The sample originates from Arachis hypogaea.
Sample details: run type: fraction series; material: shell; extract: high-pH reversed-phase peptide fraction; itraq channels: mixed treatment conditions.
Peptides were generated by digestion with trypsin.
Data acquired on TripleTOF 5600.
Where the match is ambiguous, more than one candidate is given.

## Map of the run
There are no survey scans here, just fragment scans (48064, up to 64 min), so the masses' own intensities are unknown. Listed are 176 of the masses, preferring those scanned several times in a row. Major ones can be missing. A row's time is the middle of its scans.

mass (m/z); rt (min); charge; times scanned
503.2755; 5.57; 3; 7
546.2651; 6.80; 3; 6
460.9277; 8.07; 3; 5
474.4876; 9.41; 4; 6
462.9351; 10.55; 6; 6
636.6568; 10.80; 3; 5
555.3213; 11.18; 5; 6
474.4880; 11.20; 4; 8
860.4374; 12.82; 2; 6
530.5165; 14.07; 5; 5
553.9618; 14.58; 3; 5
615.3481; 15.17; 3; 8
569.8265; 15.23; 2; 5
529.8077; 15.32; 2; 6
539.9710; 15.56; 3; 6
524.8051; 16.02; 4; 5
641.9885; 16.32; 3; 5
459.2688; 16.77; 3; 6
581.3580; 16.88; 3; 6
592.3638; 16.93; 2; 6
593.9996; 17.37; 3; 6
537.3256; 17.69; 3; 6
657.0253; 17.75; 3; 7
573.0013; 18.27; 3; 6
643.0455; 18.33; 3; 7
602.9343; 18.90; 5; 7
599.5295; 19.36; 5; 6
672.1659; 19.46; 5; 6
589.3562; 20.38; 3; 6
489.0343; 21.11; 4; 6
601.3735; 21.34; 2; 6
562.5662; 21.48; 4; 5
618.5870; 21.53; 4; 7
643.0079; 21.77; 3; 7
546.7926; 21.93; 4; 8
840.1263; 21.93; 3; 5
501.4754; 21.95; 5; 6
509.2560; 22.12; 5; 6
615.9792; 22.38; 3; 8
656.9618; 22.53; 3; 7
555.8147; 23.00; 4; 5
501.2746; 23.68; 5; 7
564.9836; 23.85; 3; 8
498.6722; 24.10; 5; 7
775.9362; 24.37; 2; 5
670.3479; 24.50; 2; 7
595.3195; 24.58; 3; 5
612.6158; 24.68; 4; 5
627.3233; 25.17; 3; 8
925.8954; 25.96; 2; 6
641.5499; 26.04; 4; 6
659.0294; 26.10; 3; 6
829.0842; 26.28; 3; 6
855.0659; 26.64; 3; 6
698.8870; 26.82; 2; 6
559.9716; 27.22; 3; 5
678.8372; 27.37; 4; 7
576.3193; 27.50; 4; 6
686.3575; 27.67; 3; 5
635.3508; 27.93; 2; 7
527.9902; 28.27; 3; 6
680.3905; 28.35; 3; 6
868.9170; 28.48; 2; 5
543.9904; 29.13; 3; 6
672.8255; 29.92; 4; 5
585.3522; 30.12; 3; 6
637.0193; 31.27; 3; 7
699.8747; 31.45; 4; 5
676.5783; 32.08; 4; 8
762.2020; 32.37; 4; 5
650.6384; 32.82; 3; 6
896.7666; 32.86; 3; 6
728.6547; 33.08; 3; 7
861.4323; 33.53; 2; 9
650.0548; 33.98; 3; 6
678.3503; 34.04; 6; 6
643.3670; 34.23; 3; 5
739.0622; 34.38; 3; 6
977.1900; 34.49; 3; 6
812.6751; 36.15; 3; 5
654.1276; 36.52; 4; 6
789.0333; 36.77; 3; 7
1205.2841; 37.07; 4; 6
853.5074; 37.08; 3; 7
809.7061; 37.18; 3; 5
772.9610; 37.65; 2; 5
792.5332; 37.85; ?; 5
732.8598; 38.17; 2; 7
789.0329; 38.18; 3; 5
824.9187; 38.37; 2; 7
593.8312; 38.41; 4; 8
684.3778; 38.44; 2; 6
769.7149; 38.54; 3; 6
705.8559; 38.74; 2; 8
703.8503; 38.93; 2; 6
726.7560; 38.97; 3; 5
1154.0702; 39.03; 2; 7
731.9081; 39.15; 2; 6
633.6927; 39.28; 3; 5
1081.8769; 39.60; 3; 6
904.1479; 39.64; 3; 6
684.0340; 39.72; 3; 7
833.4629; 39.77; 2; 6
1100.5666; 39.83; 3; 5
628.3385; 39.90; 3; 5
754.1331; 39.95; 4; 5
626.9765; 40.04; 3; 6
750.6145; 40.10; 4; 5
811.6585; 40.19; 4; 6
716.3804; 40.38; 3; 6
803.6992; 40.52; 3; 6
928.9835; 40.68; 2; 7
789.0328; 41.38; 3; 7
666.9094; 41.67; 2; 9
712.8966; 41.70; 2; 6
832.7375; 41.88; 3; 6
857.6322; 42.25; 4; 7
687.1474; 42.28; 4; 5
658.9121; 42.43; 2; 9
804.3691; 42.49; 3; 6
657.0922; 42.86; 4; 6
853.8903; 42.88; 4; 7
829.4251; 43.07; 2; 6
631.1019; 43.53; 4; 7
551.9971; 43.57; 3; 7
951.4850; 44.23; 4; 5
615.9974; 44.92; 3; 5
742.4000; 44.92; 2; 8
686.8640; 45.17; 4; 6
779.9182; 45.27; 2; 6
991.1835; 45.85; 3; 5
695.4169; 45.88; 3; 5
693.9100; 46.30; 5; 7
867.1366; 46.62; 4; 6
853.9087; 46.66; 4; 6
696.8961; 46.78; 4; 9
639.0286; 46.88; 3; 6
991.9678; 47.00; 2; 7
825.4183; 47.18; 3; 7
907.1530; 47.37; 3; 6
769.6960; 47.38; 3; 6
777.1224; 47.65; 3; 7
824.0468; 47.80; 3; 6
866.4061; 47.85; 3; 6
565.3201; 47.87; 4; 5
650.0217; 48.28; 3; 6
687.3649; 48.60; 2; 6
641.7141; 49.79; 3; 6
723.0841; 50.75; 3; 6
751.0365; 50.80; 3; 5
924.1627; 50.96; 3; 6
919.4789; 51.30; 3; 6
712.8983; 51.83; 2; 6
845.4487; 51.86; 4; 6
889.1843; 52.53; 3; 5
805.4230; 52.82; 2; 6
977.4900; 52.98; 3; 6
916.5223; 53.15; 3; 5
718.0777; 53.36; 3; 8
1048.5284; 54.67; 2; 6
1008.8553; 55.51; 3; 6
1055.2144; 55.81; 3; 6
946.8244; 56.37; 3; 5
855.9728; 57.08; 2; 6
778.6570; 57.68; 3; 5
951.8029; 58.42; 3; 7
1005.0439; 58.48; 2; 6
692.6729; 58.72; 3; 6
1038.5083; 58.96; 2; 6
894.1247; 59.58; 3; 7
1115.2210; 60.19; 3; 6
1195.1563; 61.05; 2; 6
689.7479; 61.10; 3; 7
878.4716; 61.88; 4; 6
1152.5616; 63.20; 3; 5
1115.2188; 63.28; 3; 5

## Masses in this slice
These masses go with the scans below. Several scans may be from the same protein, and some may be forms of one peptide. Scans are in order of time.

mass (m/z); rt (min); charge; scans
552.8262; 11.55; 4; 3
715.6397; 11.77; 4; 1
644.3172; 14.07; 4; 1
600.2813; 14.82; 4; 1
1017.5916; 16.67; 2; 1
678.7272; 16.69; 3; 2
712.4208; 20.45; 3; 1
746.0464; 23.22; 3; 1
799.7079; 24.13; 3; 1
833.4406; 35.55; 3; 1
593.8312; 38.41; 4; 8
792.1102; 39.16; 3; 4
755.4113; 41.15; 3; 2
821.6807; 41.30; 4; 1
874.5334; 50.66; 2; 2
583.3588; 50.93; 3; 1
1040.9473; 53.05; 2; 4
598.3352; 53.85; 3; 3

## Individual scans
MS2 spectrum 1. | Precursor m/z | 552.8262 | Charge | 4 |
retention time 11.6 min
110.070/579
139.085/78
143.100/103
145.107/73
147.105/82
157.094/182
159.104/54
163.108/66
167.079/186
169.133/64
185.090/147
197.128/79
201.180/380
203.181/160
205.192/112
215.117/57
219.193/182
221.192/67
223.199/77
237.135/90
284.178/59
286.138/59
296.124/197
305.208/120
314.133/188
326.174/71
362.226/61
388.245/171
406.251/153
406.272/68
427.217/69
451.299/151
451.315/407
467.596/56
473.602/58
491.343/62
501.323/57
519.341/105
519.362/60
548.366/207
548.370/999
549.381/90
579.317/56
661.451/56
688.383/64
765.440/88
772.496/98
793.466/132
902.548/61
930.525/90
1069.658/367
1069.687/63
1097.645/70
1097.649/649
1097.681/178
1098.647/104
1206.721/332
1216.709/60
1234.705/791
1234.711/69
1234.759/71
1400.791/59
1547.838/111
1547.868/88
What each peak is: y1 +K[iTRAQ8plex] 451.315, y2 +P 548.370, y3 +L 661.451, b2 +[iTRAQ8plex]-TI 519.341, b4 +PR 772.496, b7 +PVE 1097.649, b8 +H 1234.711, b10+++ +PS 473.602, b11 +E 1547.838, b8-H2O 1216.709, b10-H2O 1400.791, a2 491.343, a7 1069.658, a8 1206.721, internal PSE-H2O 296.124, internal PSE 314.133, internal PSEL 427.217, internal PRPVE 579.317, imm H 110.070, b7 isotope 1098.647
What it could be:
- [iTRAQ8plex]-TIPRPVEHPSELPK[iTRAQ8plex] | 0.99
From: Glutamine synthetase (Ahy_A04g021317, A0A445DJX1)

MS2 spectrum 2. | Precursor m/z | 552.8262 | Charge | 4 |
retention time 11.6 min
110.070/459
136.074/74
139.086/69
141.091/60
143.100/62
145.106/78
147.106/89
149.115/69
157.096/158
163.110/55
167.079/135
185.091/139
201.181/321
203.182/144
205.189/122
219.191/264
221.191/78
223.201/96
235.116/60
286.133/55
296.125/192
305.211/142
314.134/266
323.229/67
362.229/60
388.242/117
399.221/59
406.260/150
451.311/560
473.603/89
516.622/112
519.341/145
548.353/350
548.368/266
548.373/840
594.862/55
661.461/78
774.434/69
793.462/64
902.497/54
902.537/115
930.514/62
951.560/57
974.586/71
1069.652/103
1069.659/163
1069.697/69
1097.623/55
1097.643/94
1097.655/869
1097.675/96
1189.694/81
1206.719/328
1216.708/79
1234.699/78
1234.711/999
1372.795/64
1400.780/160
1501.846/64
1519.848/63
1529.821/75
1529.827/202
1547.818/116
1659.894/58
The same precursor as scan 1 and at about the same time. Recurring here: scan 1's b2, b7, b8, b10+++, b11, y1, y2 and y3.
What each peak is: y1 +K[iTRAQ8plex] 451.311, y2 +P 548.373, y3 +L 661.461, y6 +PSE 974.586, b1 +[iTRAQ8plex]-T 406.260, b2 +I 519.341, b7 1097.655, b8 +H 1234.711, b10+++ +PS 473.603, b11 +E 1547.818, b11++ 774.434, b11+++ 516.622, b8-H2O 1216.708, b10-H2O 1400.780, b11-H2O 1529.827, a7 1069.659, a8 1206.719, a11 1519.848, internal PS-CO 157.096, internal PS-H2O 167.079, internal PS 185.091, internal HP 235.116, internal PSE-H2O 296.125, internal PSE 314.134, imm H 110.070, intact tag 305.211
What it could be:
- [iTRAQ8plex]-TIPRPVEHPSELPK[iTRAQ8plex] | 0.99
From: Glutamine synthetase (Ahy_A04g021317, A0A445DJX1)

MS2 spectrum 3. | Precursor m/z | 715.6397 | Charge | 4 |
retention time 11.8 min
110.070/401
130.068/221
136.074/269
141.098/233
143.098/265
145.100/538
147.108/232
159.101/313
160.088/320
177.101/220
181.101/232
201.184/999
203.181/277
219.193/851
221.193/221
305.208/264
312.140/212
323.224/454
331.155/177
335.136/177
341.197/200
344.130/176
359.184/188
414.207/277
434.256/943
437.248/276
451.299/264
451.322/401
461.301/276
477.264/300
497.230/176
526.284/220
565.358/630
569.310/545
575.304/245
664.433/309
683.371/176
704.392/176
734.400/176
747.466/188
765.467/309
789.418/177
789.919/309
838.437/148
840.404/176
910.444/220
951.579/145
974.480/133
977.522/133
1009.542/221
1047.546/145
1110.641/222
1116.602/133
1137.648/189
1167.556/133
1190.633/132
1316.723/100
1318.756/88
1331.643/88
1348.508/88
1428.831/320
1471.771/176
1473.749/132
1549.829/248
What each peak is: y1 +K[iTRAQ8plex] 451.322, y2 +N 565.358, y3 +V 664.433, y4 +T 765.467, b1 +[iTRAQ8plex]-E 434.256, b7 1137.648, b7++ 569.310, b11++ 789.919, b12++ +P 838.437, b16++ 974.480, y4-H2O 747.466
What it could be:
- [iTRAQ8plex]-EPRPPQQPESQPSGAGFTVNK[iTRAQ8plex] | 0.80
- [iTRAQ8plex]-EPRPPQQPQSQPSGAGFTVNK[iTRAQ8plex] picked at isotope +1 | 0.10
From: Glycine-rich RNA-binding protein 6 (Ahy_B09g098768, A0A444XS03), if the peptide is right

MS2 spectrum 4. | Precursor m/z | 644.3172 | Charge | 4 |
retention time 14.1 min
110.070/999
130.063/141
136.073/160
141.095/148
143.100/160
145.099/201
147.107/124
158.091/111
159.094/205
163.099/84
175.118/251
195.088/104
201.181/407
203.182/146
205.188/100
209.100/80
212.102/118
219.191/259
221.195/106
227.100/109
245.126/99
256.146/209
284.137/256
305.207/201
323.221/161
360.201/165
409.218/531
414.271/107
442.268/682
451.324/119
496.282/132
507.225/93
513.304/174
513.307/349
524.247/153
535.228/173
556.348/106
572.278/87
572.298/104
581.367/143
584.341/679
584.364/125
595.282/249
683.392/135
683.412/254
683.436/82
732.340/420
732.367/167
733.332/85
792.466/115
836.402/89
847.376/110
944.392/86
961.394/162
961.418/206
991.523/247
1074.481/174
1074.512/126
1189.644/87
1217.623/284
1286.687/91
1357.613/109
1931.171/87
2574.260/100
What each peak is: y1 +R 175.118, y3 +FS 409.218, y4 +D 524.247, y5 +A 595.282, y6 +H 732.340, y7 +D 847.376, y8 +N 961.418, y9 +L 1074.481, y11 +PW 1357.613, b1 +[iTRAQ8plex]-H 442.268, b2 +A 513.307, b3 +A 584.341, b4 +V 683.412, b8 991.523, b8++ 496.282, b10 +PE 1217.623, y1-NH3 158.091, y2-NH3 245.126, y4-NH3 507.225, y8-NH3 944.392, b18-H2O++ 1074.512, a1 414.271, a3 556.348, prec 2574.260, internal HG 195.088, internal GGP 212.102, internal PE 227.100, internal PW-CO 256.146, internal PW 284.137, imm H 110.070, imm W 159.094
What it could be:
- [iTRAQ8plex]-HAAVHGGGPEPWLNDHADFSR | 0.99
From: Alpha/beta hydrolase fold-3 domain-containing protein (Ahy_A10g049432, A0A445B746)

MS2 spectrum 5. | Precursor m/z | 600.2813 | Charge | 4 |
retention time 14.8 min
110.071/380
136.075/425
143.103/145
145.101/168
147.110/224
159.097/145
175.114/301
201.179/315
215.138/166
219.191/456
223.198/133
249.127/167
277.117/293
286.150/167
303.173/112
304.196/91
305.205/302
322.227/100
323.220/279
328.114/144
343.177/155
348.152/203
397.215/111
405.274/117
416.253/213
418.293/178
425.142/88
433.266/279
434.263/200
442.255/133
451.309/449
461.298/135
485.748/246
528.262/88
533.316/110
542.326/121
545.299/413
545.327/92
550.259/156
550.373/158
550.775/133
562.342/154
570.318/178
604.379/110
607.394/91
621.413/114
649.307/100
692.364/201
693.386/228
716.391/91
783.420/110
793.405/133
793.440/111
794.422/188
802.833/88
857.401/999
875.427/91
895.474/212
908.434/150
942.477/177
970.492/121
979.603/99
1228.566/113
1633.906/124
What each peak is: y1 +R 175.114, y2 +Q 303.173, y3 +I 416.253, y4 +E 545.299, y5 +F 692.364, y6 +T 793.405, y6++ 397.215, y7 +D 908.434, b1 +[iTRAQ8plex]-Q 433.266, b2 +H 570.318, b3++ +N[Deamidated] 343.177, b5 +GD 857.401, b6 +I 970.492, b6++ 485.748, b7++ +E 550.259, b8 +E 1228.566, b12++ 802.833, y2-NH3 286.150, y4-NH3 528.262, b9-H2O++ 649.307, a1 405.274, a2 542.326, a6 942.477, imm H 110.071
What it could be:
- [iTRAQ8plex]-QHN[Deamidated]GDIEESSSDTFEIQR picked at isotope +1 | 0.90
From: 60S acidic ribosomal protein P3 (Ahy_A10g050391, A0A445B993)

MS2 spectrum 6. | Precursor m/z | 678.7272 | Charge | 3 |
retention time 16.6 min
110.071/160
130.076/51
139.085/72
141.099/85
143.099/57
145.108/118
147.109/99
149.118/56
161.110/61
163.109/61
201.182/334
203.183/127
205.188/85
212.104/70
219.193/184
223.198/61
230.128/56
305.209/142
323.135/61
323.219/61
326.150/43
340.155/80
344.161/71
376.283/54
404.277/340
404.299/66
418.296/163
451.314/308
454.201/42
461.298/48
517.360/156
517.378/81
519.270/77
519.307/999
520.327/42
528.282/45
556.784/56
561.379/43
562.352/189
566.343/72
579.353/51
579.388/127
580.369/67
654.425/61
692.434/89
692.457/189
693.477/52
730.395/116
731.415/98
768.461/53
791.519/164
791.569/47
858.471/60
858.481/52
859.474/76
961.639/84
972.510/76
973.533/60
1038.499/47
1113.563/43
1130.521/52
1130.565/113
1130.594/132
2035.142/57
What each peak is: y1 +K[iTRAQ8plex] 451.314, y2 +Q 579.388, y3 +I 692.457, y4 +V 791.519, y6 +GI 961.639, b1 +[iTRAQ8plex]-V 404.277, b2 +D 519.307, b4 +PN 730.395, b5 +Q 858.471, b6 +N 972.510, b8 +TG 1130.565, y2-NH3 562.352, b8-NH3 1113.563, a1 376.283, internal PNQN 454.201, intact tag 305.209
What it could be:
- [iTRAQ8plex]-VDPNQNTGIVIQK[iTRAQ8plex] | 0.99
From: Pectinesterase (Ahy_A02g009573, A0A445EHF2)

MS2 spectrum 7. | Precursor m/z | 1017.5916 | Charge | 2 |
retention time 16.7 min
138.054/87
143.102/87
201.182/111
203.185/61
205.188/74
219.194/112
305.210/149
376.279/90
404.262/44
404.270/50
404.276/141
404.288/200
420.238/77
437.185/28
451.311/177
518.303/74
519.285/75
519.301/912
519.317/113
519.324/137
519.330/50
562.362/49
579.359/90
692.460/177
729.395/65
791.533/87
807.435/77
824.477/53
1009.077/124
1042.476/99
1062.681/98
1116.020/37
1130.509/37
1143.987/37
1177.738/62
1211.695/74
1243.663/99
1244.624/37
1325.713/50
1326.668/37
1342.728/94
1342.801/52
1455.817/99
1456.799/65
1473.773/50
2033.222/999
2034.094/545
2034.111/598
The same neutral mass as scan 6, at another charge and at about the same time. Shared peaks include that scan's b1, b2, y1, y3 and y4.
What each peak is: y1 +K[iTRAQ8plex] 451.311, y3 +IQ 692.460, y4 +V 791.533, y7 +TGI 1062.681, b1 +[iTRAQ8plex]-V 404.276, b2 +D 519.301, b9 1243.663, b10 +V 1342.728, b11 +I 1455.817, y12-NH3++ 807.435, b10-NH3 1325.713, a1 376.279, prec-NH3++ 1009.077, intact tag 305.210
What it could be:
- [iTRAQ8plex]-VDPNQNTGIVIQK[iTRAQ8plex] | 0.99
From: Pectinesterase (Ahy_A02g009573, A0A445EHF2)

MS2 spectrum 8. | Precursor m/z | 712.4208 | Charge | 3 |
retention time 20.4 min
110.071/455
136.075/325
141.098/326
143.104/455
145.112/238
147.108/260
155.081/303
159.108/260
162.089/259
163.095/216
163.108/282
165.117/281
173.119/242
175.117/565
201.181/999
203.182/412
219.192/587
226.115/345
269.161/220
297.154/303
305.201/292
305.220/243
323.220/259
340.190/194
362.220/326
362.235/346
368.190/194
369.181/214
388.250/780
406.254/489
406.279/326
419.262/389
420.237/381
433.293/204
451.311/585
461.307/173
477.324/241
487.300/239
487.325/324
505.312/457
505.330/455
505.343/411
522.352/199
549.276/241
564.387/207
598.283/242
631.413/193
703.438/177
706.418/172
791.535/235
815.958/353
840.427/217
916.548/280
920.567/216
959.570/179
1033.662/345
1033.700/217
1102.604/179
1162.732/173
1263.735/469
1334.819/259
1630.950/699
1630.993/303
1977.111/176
What each peak is: y1 +R 175.117, y4 +LAK[iTRAQ8plex] 791.535, y5 +E 920.567, y6 +I 1033.662, y7 +E 1162.732, y8 +T 1263.735, y9 +A 1334.819, y13 1630.950, y13++ 815.958, b1 +[iTRAQ8plex]-T 406.254, b2 +V 505.330, b9 1102.604, b2-H2O 487.325, a2 477.324, prec-H2O+++ 706.418, internal PGA 226.115, internal PGAA 297.154, internal PGAAA 368.190
What it could be:
- [iTRAQ8plex]-TVPGAAATEIELAK[iTRAQ8plex]R | 0.99
From: CCT-theta (Ahy_A10g046958, A0A445B155)

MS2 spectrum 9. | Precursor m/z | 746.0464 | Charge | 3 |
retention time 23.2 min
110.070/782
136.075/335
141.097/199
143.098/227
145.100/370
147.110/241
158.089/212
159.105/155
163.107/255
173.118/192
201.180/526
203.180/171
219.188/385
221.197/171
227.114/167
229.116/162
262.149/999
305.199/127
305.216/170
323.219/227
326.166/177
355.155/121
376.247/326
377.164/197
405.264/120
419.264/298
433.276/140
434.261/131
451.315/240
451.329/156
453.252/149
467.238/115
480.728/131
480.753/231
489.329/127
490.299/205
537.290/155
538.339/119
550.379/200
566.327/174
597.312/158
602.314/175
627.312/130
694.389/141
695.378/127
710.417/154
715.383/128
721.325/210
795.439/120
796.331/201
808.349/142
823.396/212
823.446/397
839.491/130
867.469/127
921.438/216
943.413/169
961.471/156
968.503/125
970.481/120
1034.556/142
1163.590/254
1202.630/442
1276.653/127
What each peak is: y2 +SR 262.149, y6 721.325, y7 +S 808.349, y8 +L 921.438, y10 +EL 1163.590, y11 +L 1276.653, b1 +[iTRAQ8plex]-N 419.264, b2 +F 566.327, b3 +Q 694.389, b4 +E 823.446, b5++ +H 480.753, b6++ +L 537.290, b7 +E 1202.630, a2 538.339, a4 795.439, imm H 110.070, intact tag 305.216
What it could be:
- [iTRAQ8plex]-NFQEHLELLSSEQN[Deamidated]SR | 0.30
From: Protein Ycf2 (ycf2, A0A158UT93), if the peptide is right

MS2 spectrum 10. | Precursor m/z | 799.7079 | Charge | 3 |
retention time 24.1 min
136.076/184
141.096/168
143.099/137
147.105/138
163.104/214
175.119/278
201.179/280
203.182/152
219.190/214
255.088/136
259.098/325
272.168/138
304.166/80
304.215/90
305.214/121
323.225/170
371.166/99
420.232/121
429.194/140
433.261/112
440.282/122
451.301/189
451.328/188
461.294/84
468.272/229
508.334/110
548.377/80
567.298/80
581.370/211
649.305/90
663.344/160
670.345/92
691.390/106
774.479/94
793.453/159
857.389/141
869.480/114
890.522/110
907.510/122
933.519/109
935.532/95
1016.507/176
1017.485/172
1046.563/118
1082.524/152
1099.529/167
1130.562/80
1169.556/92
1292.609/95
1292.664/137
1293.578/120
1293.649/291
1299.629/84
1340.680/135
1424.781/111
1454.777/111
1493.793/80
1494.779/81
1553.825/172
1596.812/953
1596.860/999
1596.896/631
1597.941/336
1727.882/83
What each peak is: y1 +R 175.119, y9 1082.524, y10 +S 1169.556, b5 857.389, b7 +IE 1099.529, b9-H2O++ 649.305, intact tag 305.214
What it could be:
- [iTRAQ8plex]-QHN[Deamidated]GDIEESSSDTFEIQR | 0.45
From: 60S acidic ribosomal protein P3 (Ahy_A10g050391, A0A445B993), if the peptide is right

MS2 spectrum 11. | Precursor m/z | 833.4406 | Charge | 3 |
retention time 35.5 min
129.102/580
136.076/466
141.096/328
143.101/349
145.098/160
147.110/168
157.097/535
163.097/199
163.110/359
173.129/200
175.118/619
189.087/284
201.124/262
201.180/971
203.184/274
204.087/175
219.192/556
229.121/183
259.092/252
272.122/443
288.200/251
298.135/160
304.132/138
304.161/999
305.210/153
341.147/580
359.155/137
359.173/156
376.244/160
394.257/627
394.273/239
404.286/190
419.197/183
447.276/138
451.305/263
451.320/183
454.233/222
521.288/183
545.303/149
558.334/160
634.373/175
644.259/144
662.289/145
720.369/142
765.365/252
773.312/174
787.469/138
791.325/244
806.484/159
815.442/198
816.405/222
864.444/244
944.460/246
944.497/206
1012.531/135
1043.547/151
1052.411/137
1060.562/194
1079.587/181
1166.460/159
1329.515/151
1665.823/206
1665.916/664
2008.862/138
What each peak is: y1 +R 175.118, y5 558.334, y8 +EGA 815.442, y9 +E 944.497, y10 +V 1043.547, b2 +[iTRAQ8plex]-TD 521.288, b3 +I 634.373, b8-H2O 1060.562, imm Y 136.076
What it could be:
- [iTRAQ8plex]-TDITANTGLYTVEEGAANVVR | 0.90
From: (+)-neomenthol dehydrogenase (Ahy_A02g009450, A0A445EH16)

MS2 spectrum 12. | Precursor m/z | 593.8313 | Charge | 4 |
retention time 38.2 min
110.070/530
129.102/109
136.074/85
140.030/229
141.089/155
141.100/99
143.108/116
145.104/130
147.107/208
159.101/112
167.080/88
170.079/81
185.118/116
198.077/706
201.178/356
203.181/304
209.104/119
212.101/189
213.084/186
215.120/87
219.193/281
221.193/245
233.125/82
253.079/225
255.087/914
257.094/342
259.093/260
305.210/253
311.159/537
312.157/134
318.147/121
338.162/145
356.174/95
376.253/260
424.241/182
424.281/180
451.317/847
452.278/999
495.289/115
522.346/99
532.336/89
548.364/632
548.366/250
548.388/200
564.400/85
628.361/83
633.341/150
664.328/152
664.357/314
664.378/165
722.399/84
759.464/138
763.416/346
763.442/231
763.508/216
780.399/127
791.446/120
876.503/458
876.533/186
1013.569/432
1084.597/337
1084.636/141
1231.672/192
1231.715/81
What each peak is: y1 +K[iTRAQ8plex] 451.317, y2 +L 564.400, b1 +[iTRAQ8plex]-A 376.253, b5 791.446, a5 763.442, imm Y 136.074, intact tag 305.210
What it could be:
- [iTRAQ8plex]-APGFNIQPYGIQSMLK[iTRAQ8plex] | 0.90
From: CCT-theta (Ahy_A10g046958, A0A445B155)

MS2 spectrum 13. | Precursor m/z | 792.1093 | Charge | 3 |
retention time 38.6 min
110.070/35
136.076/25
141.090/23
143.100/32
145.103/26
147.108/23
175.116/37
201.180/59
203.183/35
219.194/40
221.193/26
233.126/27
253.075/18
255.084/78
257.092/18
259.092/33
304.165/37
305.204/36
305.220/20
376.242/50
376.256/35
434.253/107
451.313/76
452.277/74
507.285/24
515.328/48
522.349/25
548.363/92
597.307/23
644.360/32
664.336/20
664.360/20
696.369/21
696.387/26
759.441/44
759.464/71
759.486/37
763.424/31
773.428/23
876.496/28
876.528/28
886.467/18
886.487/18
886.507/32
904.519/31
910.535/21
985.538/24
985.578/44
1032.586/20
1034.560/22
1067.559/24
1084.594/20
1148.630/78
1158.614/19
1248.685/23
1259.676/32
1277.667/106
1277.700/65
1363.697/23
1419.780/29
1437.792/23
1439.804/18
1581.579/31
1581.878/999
What each peak is: none
What it could be: unknown

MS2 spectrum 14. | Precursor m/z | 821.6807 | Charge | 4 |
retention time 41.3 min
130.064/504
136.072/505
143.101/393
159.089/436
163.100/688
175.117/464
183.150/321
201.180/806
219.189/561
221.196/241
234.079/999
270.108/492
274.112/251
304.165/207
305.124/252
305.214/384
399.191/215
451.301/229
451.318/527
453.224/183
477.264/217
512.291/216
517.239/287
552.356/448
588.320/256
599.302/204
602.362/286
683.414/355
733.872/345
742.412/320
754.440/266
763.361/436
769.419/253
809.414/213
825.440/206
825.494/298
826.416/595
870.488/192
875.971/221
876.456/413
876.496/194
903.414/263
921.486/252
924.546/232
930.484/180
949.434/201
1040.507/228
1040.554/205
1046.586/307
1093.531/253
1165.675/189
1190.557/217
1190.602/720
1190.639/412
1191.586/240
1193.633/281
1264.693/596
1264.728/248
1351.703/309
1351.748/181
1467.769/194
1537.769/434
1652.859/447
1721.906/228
What each peak is: y1 +K[iTRAQ8plex] 451.318, y2 +T 552.356, y3 +M 683.414, y4 +A 754.440, y5 +A 825.494, y6 +V 924.546, b7 1046.586, b9 +FA 1264.693, b10 +S 1351.748, b11++ +N[Deamidated] 733.872, b12 +A 1537.769, b13++ +N 826.416, b14++ +V 875.971, b8-H2O++ 588.320, intact tag 305.214
What it could be:
- [iTRAQ8plex]-SRPTVNSFASN[Deamidated]ANVFNSNFVAAMTK[iTRAQ8plex] | 0.80
- [iTRAQ8plex]-SRPTVNSFASNAN[Deamidated]VFNSNFVAAMTK[iTRAQ8plex] | 0.15
From: Peroxidase (Ahy_B01g053028, A0A445AQW6)

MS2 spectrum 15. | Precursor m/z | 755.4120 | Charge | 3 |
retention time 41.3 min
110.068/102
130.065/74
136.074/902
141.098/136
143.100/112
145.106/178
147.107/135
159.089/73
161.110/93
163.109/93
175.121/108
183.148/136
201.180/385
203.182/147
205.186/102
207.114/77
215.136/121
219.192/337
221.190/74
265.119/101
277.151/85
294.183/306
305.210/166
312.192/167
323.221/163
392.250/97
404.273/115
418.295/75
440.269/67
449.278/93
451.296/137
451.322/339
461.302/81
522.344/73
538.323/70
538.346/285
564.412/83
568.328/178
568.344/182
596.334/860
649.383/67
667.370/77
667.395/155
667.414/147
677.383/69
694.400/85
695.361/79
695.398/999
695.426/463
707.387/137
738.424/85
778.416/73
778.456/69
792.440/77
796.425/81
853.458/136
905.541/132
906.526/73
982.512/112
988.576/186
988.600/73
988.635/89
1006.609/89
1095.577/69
What each peak is: y1 +K[iTRAQ8plex] 451.322, y2 +S 538.346, y3 +E 667.395, y4 +A 738.424, y5 +D 853.458, y6 +E 982.512, y7 +L 1095.577, b1 +[iTRAQ8plex]-S 392.250, b3 +GF 596.334, b4 +V 695.398, b5 +P 792.440, b6 +I 905.541, y3-H2O 649.383, b4-H2O 677.383, b7-H2O 988.576, a3 568.344, internal TY 265.119, internal PIT-H2O 294.183, internal PIT 312.192, imm Y 136.074
What it could be:
- [iTRAQ8plex]-SGFVPITYLEDAESK[iTRAQ8plex] | 0.99
From: Pectin acetylesterase (Ahy_B10g100319, A0A444WW60)

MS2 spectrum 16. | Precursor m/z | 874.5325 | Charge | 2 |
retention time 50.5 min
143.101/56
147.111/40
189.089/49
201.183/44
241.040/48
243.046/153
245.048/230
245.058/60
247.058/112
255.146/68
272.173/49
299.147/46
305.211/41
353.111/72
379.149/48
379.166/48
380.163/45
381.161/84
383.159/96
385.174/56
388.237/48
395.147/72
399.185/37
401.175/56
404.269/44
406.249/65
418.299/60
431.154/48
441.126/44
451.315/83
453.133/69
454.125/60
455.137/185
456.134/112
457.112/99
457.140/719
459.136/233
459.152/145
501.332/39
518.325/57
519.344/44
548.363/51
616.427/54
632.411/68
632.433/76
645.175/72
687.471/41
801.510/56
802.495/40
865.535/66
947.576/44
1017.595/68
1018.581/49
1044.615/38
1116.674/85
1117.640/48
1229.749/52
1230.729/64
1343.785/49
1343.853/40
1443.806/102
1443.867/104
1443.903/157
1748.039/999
What each peak is: y2 +PR 272.173, y7 801.510, y9 +TD 1017.595, y11 +LV 1229.749, b2 +[iTRAQ8plex]-TL 519.344, b3 +L 632.433, b6 +VTD 947.576, y2-NH3 255.146, b2-H2O 501.332, prec-H2O++ 865.535
What it could be:
- [iTRAQ8plex]-TLLVTDAVIFVPR | 0.90
From: DUF4336 domain-containing protein (Ahy_A10g047564, A0A445B2Z3)

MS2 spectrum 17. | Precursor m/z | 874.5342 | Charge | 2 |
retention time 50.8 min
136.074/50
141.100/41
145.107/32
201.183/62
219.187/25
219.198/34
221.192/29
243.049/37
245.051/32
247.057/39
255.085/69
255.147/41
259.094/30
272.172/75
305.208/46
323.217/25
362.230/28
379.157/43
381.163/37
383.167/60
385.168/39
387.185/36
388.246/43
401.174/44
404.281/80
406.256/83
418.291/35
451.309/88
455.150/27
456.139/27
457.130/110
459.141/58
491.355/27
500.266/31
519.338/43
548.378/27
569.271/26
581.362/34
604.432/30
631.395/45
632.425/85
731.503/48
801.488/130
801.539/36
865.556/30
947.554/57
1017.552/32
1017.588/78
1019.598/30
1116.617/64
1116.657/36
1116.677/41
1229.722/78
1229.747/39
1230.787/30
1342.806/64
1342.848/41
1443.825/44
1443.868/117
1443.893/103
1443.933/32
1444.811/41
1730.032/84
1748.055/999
Same precursor as scan 16 and at about the same time. Shared peaks include that scan's b2, b3, y2, y9 and y11.
What each peak is: y2 +PR 272.172, y5 +IFV 631.395, y7 +AV 801.488, y9 +TD 1017.588, y10 +V 1116.657, y11 +L 1229.722, y12 +L 1342.806, b1 +[iTRAQ8plex]-T 406.256, b2 +L 519.338, b3 +L 632.425, b4 +V 731.503, b6 +TD 947.554, y2-NH3 255.147, a2 491.355, a3 604.432, prec 1748.055, internal VTDA 387.185
What it could be:
- [iTRAQ8plex]-TLLVTDAVIFVPR | 0.99
From: DUF4336 domain-containing protein (Ahy_A10g047564, A0A445B2Z3)

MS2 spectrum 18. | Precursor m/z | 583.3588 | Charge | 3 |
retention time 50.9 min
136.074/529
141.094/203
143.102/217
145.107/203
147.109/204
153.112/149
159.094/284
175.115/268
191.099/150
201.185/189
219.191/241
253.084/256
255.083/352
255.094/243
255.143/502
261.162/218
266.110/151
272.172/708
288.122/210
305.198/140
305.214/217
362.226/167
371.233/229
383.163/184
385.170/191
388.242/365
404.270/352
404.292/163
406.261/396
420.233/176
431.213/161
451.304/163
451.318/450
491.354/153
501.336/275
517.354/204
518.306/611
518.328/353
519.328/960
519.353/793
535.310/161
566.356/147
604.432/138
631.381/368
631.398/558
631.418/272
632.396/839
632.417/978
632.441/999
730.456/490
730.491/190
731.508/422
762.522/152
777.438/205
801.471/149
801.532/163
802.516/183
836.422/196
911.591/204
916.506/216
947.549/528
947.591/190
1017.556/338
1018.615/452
The same neutral mass as scan 17, in a different charge state and at about the same time. Shared peaks include that scan's b1, b3, b4, y2 and y5.
What each peak is: y2 +PR 272.172, y3 +V 371.233, y4 +F 518.306, y5 +I 631.398, y6 +V 730.456, y9 +TDA 1017.556, b1 +[iTRAQ8plex]-T 406.261, b2 +L 519.353, b3 +L 632.417, b4 +V 731.508, b7 +TDA 1018.615, y2-NH3 255.143, b2-H2O 501.336, a2 491.354, a3 604.432, internal TDA 288.122, intact tag 305.214
What it could be:
- [iTRAQ8plex]-TLLVTDAVIFVPR | 0.99
From: DUF4336 domain-containing protein (Ahy_A10g047564, A0A445B2Z3)

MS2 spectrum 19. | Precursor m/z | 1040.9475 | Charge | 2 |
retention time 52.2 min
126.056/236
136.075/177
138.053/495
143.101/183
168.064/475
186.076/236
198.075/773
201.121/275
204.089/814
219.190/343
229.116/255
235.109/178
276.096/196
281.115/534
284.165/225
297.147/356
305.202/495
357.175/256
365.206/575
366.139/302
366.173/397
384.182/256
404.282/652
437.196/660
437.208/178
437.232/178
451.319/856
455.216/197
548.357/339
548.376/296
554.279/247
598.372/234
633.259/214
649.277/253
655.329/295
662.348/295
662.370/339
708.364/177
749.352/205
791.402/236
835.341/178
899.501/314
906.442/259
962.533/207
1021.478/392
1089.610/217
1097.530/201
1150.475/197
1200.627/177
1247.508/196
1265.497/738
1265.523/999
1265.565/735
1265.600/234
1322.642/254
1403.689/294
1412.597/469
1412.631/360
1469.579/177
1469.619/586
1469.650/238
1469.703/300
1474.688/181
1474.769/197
What each peak is: y2 +FD 281.115, b1 +[iTRAQ8plex]-V 404.282, b3 +EE 662.370, b4 +E 791.402, b5 +D 906.442, b6 +D 1021.478, b8 +ED 1265.523, b9 +F 1412.597, b10 +G 1469.619, b8-H2O 1247.508
What it could be:
- [iTRAQ8plex]-VEEEDDEDFGMSLFD | 0.99
From: 60S acidic ribosomal protein P3 (Ahy_A10g050391, A0A445B993)

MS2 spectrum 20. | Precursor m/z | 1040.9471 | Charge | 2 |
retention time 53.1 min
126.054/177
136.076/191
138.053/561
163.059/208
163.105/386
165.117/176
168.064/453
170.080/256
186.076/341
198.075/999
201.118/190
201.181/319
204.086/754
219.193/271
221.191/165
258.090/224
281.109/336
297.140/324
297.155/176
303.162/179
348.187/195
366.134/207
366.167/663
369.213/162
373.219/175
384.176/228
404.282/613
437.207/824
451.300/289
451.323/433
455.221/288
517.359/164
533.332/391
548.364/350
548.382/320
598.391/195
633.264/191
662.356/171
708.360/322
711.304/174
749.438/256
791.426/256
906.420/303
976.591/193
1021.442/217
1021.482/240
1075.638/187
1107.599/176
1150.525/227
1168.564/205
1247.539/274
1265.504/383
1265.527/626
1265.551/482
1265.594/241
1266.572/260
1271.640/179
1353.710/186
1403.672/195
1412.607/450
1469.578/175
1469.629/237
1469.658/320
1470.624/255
The same precursor as scan 19. The peaks in common include that scan's b1, b3, b6, b8, b9, b10 and y2.
What each peak is: y2 +FD 281.109, b1 +[iTRAQ8plex]-V 404.282, b2 +E 533.332, b3 +E 662.356, b5 +ED 906.420, b6 +D 1021.482, b7 +E 1150.525, b8 +D 1265.527, b9 +F 1412.607, b10 +G 1469.629, b8-H2O 1247.539, b10 isotope 1470.624
What it could be:
- [iTRAQ8plex]-VEEEDDEDFGMSLFD | 0.99
From: 60S acidic ribosomal protein P3 (Ahy_A10g050391, A0A445B993)

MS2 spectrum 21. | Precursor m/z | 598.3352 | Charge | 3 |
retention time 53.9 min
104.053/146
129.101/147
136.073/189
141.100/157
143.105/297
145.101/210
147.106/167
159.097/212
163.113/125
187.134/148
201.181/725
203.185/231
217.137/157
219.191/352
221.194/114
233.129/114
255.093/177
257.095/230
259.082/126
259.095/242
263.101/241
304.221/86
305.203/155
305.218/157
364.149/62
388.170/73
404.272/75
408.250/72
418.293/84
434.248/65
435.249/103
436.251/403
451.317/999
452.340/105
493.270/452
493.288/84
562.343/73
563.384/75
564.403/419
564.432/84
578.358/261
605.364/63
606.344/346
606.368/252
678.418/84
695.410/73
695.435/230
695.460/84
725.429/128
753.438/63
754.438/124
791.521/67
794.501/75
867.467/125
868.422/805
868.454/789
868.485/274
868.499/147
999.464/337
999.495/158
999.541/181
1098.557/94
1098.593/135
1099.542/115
What each peak is: y1 +K[iTRAQ8plex] 451.317, y2 +I 564.403, y3 +M 695.435, y4 +V 794.501, y8+++ 434.248, b1 +[iTRAQ8plex]-M 436.251, b2 +G 493.270, b3 +L 606.368, b4 +F 753.438, b5 +D 868.454, b6 +M 999.495, b7 +V 1098.557, y3-NH3 678.418, a1 408.250, a3 578.358, a4 725.429, imm M 104.053
What it could be:
- [iTRAQ8plex]-MGLFDMVMIK[iTRAQ8plex] | 0.99
From: nicotinate-nucleotide diphosphorylase (carboxylating) (Ahy_A10g046960, A0A445B130)

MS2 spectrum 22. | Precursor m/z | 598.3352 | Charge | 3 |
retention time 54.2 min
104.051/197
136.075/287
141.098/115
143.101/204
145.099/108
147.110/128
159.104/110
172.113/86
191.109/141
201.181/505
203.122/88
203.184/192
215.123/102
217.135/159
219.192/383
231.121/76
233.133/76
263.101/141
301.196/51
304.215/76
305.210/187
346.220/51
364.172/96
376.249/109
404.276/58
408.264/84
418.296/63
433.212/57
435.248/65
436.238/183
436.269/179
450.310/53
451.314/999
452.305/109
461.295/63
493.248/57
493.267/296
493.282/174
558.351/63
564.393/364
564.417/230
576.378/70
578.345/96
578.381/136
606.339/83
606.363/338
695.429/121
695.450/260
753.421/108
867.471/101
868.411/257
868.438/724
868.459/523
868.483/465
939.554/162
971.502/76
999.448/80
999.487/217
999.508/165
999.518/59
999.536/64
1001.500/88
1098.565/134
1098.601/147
Same precursor as scan 21 and at about the same time. Recurring here: that scan's b3, b4, b5, b6, b7, y1, y2 and y3.
What each peak is: y1 +K[iTRAQ8plex] 451.314, y2 +I 564.393, y3 +M 695.450, b2 +[iTRAQ8plex]-MG 493.282, b3 +L 606.363, b4 +F 753.421, b5 +D 868.459, b6 +M 999.487, b7 +V 1098.565, a1 408.264, a6 971.502, internal GLFD 433.212, imm M 104.051, intact tag 305.210
What it could be:
- [iTRAQ8plex]-MGLFDMVMIK[iTRAQ8plex] | 0.99
From: nicotinate-nucleotide diphosphorylase (carboxylating) (Ahy_A10g046960, A0A445B130)

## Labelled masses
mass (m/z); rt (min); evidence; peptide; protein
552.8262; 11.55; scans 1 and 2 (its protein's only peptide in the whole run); [iTRAQ8plex]-TIPRPVEHPSELPK[iTRAQ8plex]; Glutamine synthetase (A0A445DJX1) (rests on one peptide)
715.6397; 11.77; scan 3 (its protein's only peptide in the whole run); [iTRAQ8plex]-EPRPPQQPESQPSGAGFTVNK[iTRAQ8plex] (uncertain); Glycine-rich RNA-binding protein 6 (A0A444XS03), if the peptide is right (rests on one peptide)
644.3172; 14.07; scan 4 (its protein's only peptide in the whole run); [iTRAQ8plex]-HAAVHGGGPEPWLNDHADFSR; Alpha/beta hydrolase fold-3 domain-containing protein (A0A445B746) (rests on one peptide)
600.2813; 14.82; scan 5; [iTRAQ8plex]-QHN[Deamidated]GDIEESSSDTFEIQR picked at isotope +1; 60S acidic ribosomal protein P3 (A0A445B993)
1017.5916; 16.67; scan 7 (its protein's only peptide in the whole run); [iTRAQ8plex]-VDPNQNTGIVIQK[iTRAQ8plex]; Pectinesterase (A0A445EHF2) (rests on one peptide)
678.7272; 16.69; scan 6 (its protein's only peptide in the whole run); [iTRAQ8plex]-VDPNQNTGIVIQK[iTRAQ8plex]; Pectinesterase (A0A445EHF2) (rests on one peptide)
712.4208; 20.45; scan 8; [iTRAQ8plex]-TVPGAAATEIELAK[iTRAQ8plex]R; CCT-theta (A0A445B155)
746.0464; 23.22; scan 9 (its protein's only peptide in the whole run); [iTRAQ8plex]-NFQEHLELLSSEQN[Deamidated]SR (only a guess); ycf2, if the peptide is right (rests on one peptide)
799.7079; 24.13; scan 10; [iTRAQ8plex]-QHN[Deamidated]GDIEESSSDTFEIQR (only a guess); 60S acidic ribosomal protein P3 (A0A445B993), if the peptide is right
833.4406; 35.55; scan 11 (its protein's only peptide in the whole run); [iTRAQ8plex]-TDITANTGLYTVEEGAANVVR; (+)-neomenthol dehydrogenase (A0A445EH16) (rests on one peptide)
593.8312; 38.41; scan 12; [iTRAQ8plex]-APGFNIQPYGIQSMLK[iTRAQ8plex]; CCT-theta (A0A445B155)
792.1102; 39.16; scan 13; unknown; -
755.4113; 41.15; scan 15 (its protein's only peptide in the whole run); [iTRAQ8plex]-SGFVPITYLEDAESK[iTRAQ8plex]; Pectin acetylesterase (A0A444WW60) (rests on one peptide)
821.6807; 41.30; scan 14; [iTRAQ8plex]-SRPTVNSFASN[Deamidated]ANVFNSNFVAAMTK[iTRAQ8plex] (site uncertain); Peroxidase (A0A445AQW6)
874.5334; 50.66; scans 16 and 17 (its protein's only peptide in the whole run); [iTRAQ8plex]-TLLVTDAVIFVPR; DUF4336 domain-containing protein (A0A445B2Z3) (rests on one peptide)
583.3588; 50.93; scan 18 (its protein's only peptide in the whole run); [iTRAQ8plex]-TLLVTDAVIFVPR; DUF4336 domain-containing protein (A0A445B2Z3) (rests on one peptide)
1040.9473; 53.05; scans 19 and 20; [iTRAQ8plex]-VEEEDDEDFGMSLFD; 60S acidic ribosomal protein P3 (A0A445B993)
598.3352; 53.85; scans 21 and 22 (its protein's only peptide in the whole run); [iTRAQ8plex]-MGLFDMVMIK[iTRAQ8plex]; nicotinate-nucleotide diphosphorylase (carboxylating) (A0A445B130) (rests on one peptide)

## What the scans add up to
- Scans 5, 19 and 20: 2 peptides of 60S acidic ribosomal protein P3 (Ahy_A10g050391, A0A445B993). These scans cover residues 19-36 and 106-120 of its 120 residues. Scan 10 may belong here too.
- Scans 8 and 12: 2 peptides of CCT-theta (Ahy_A10g046958, A0A445B155). These scans cover residues 2-17 and 412-426 of its 547 residues.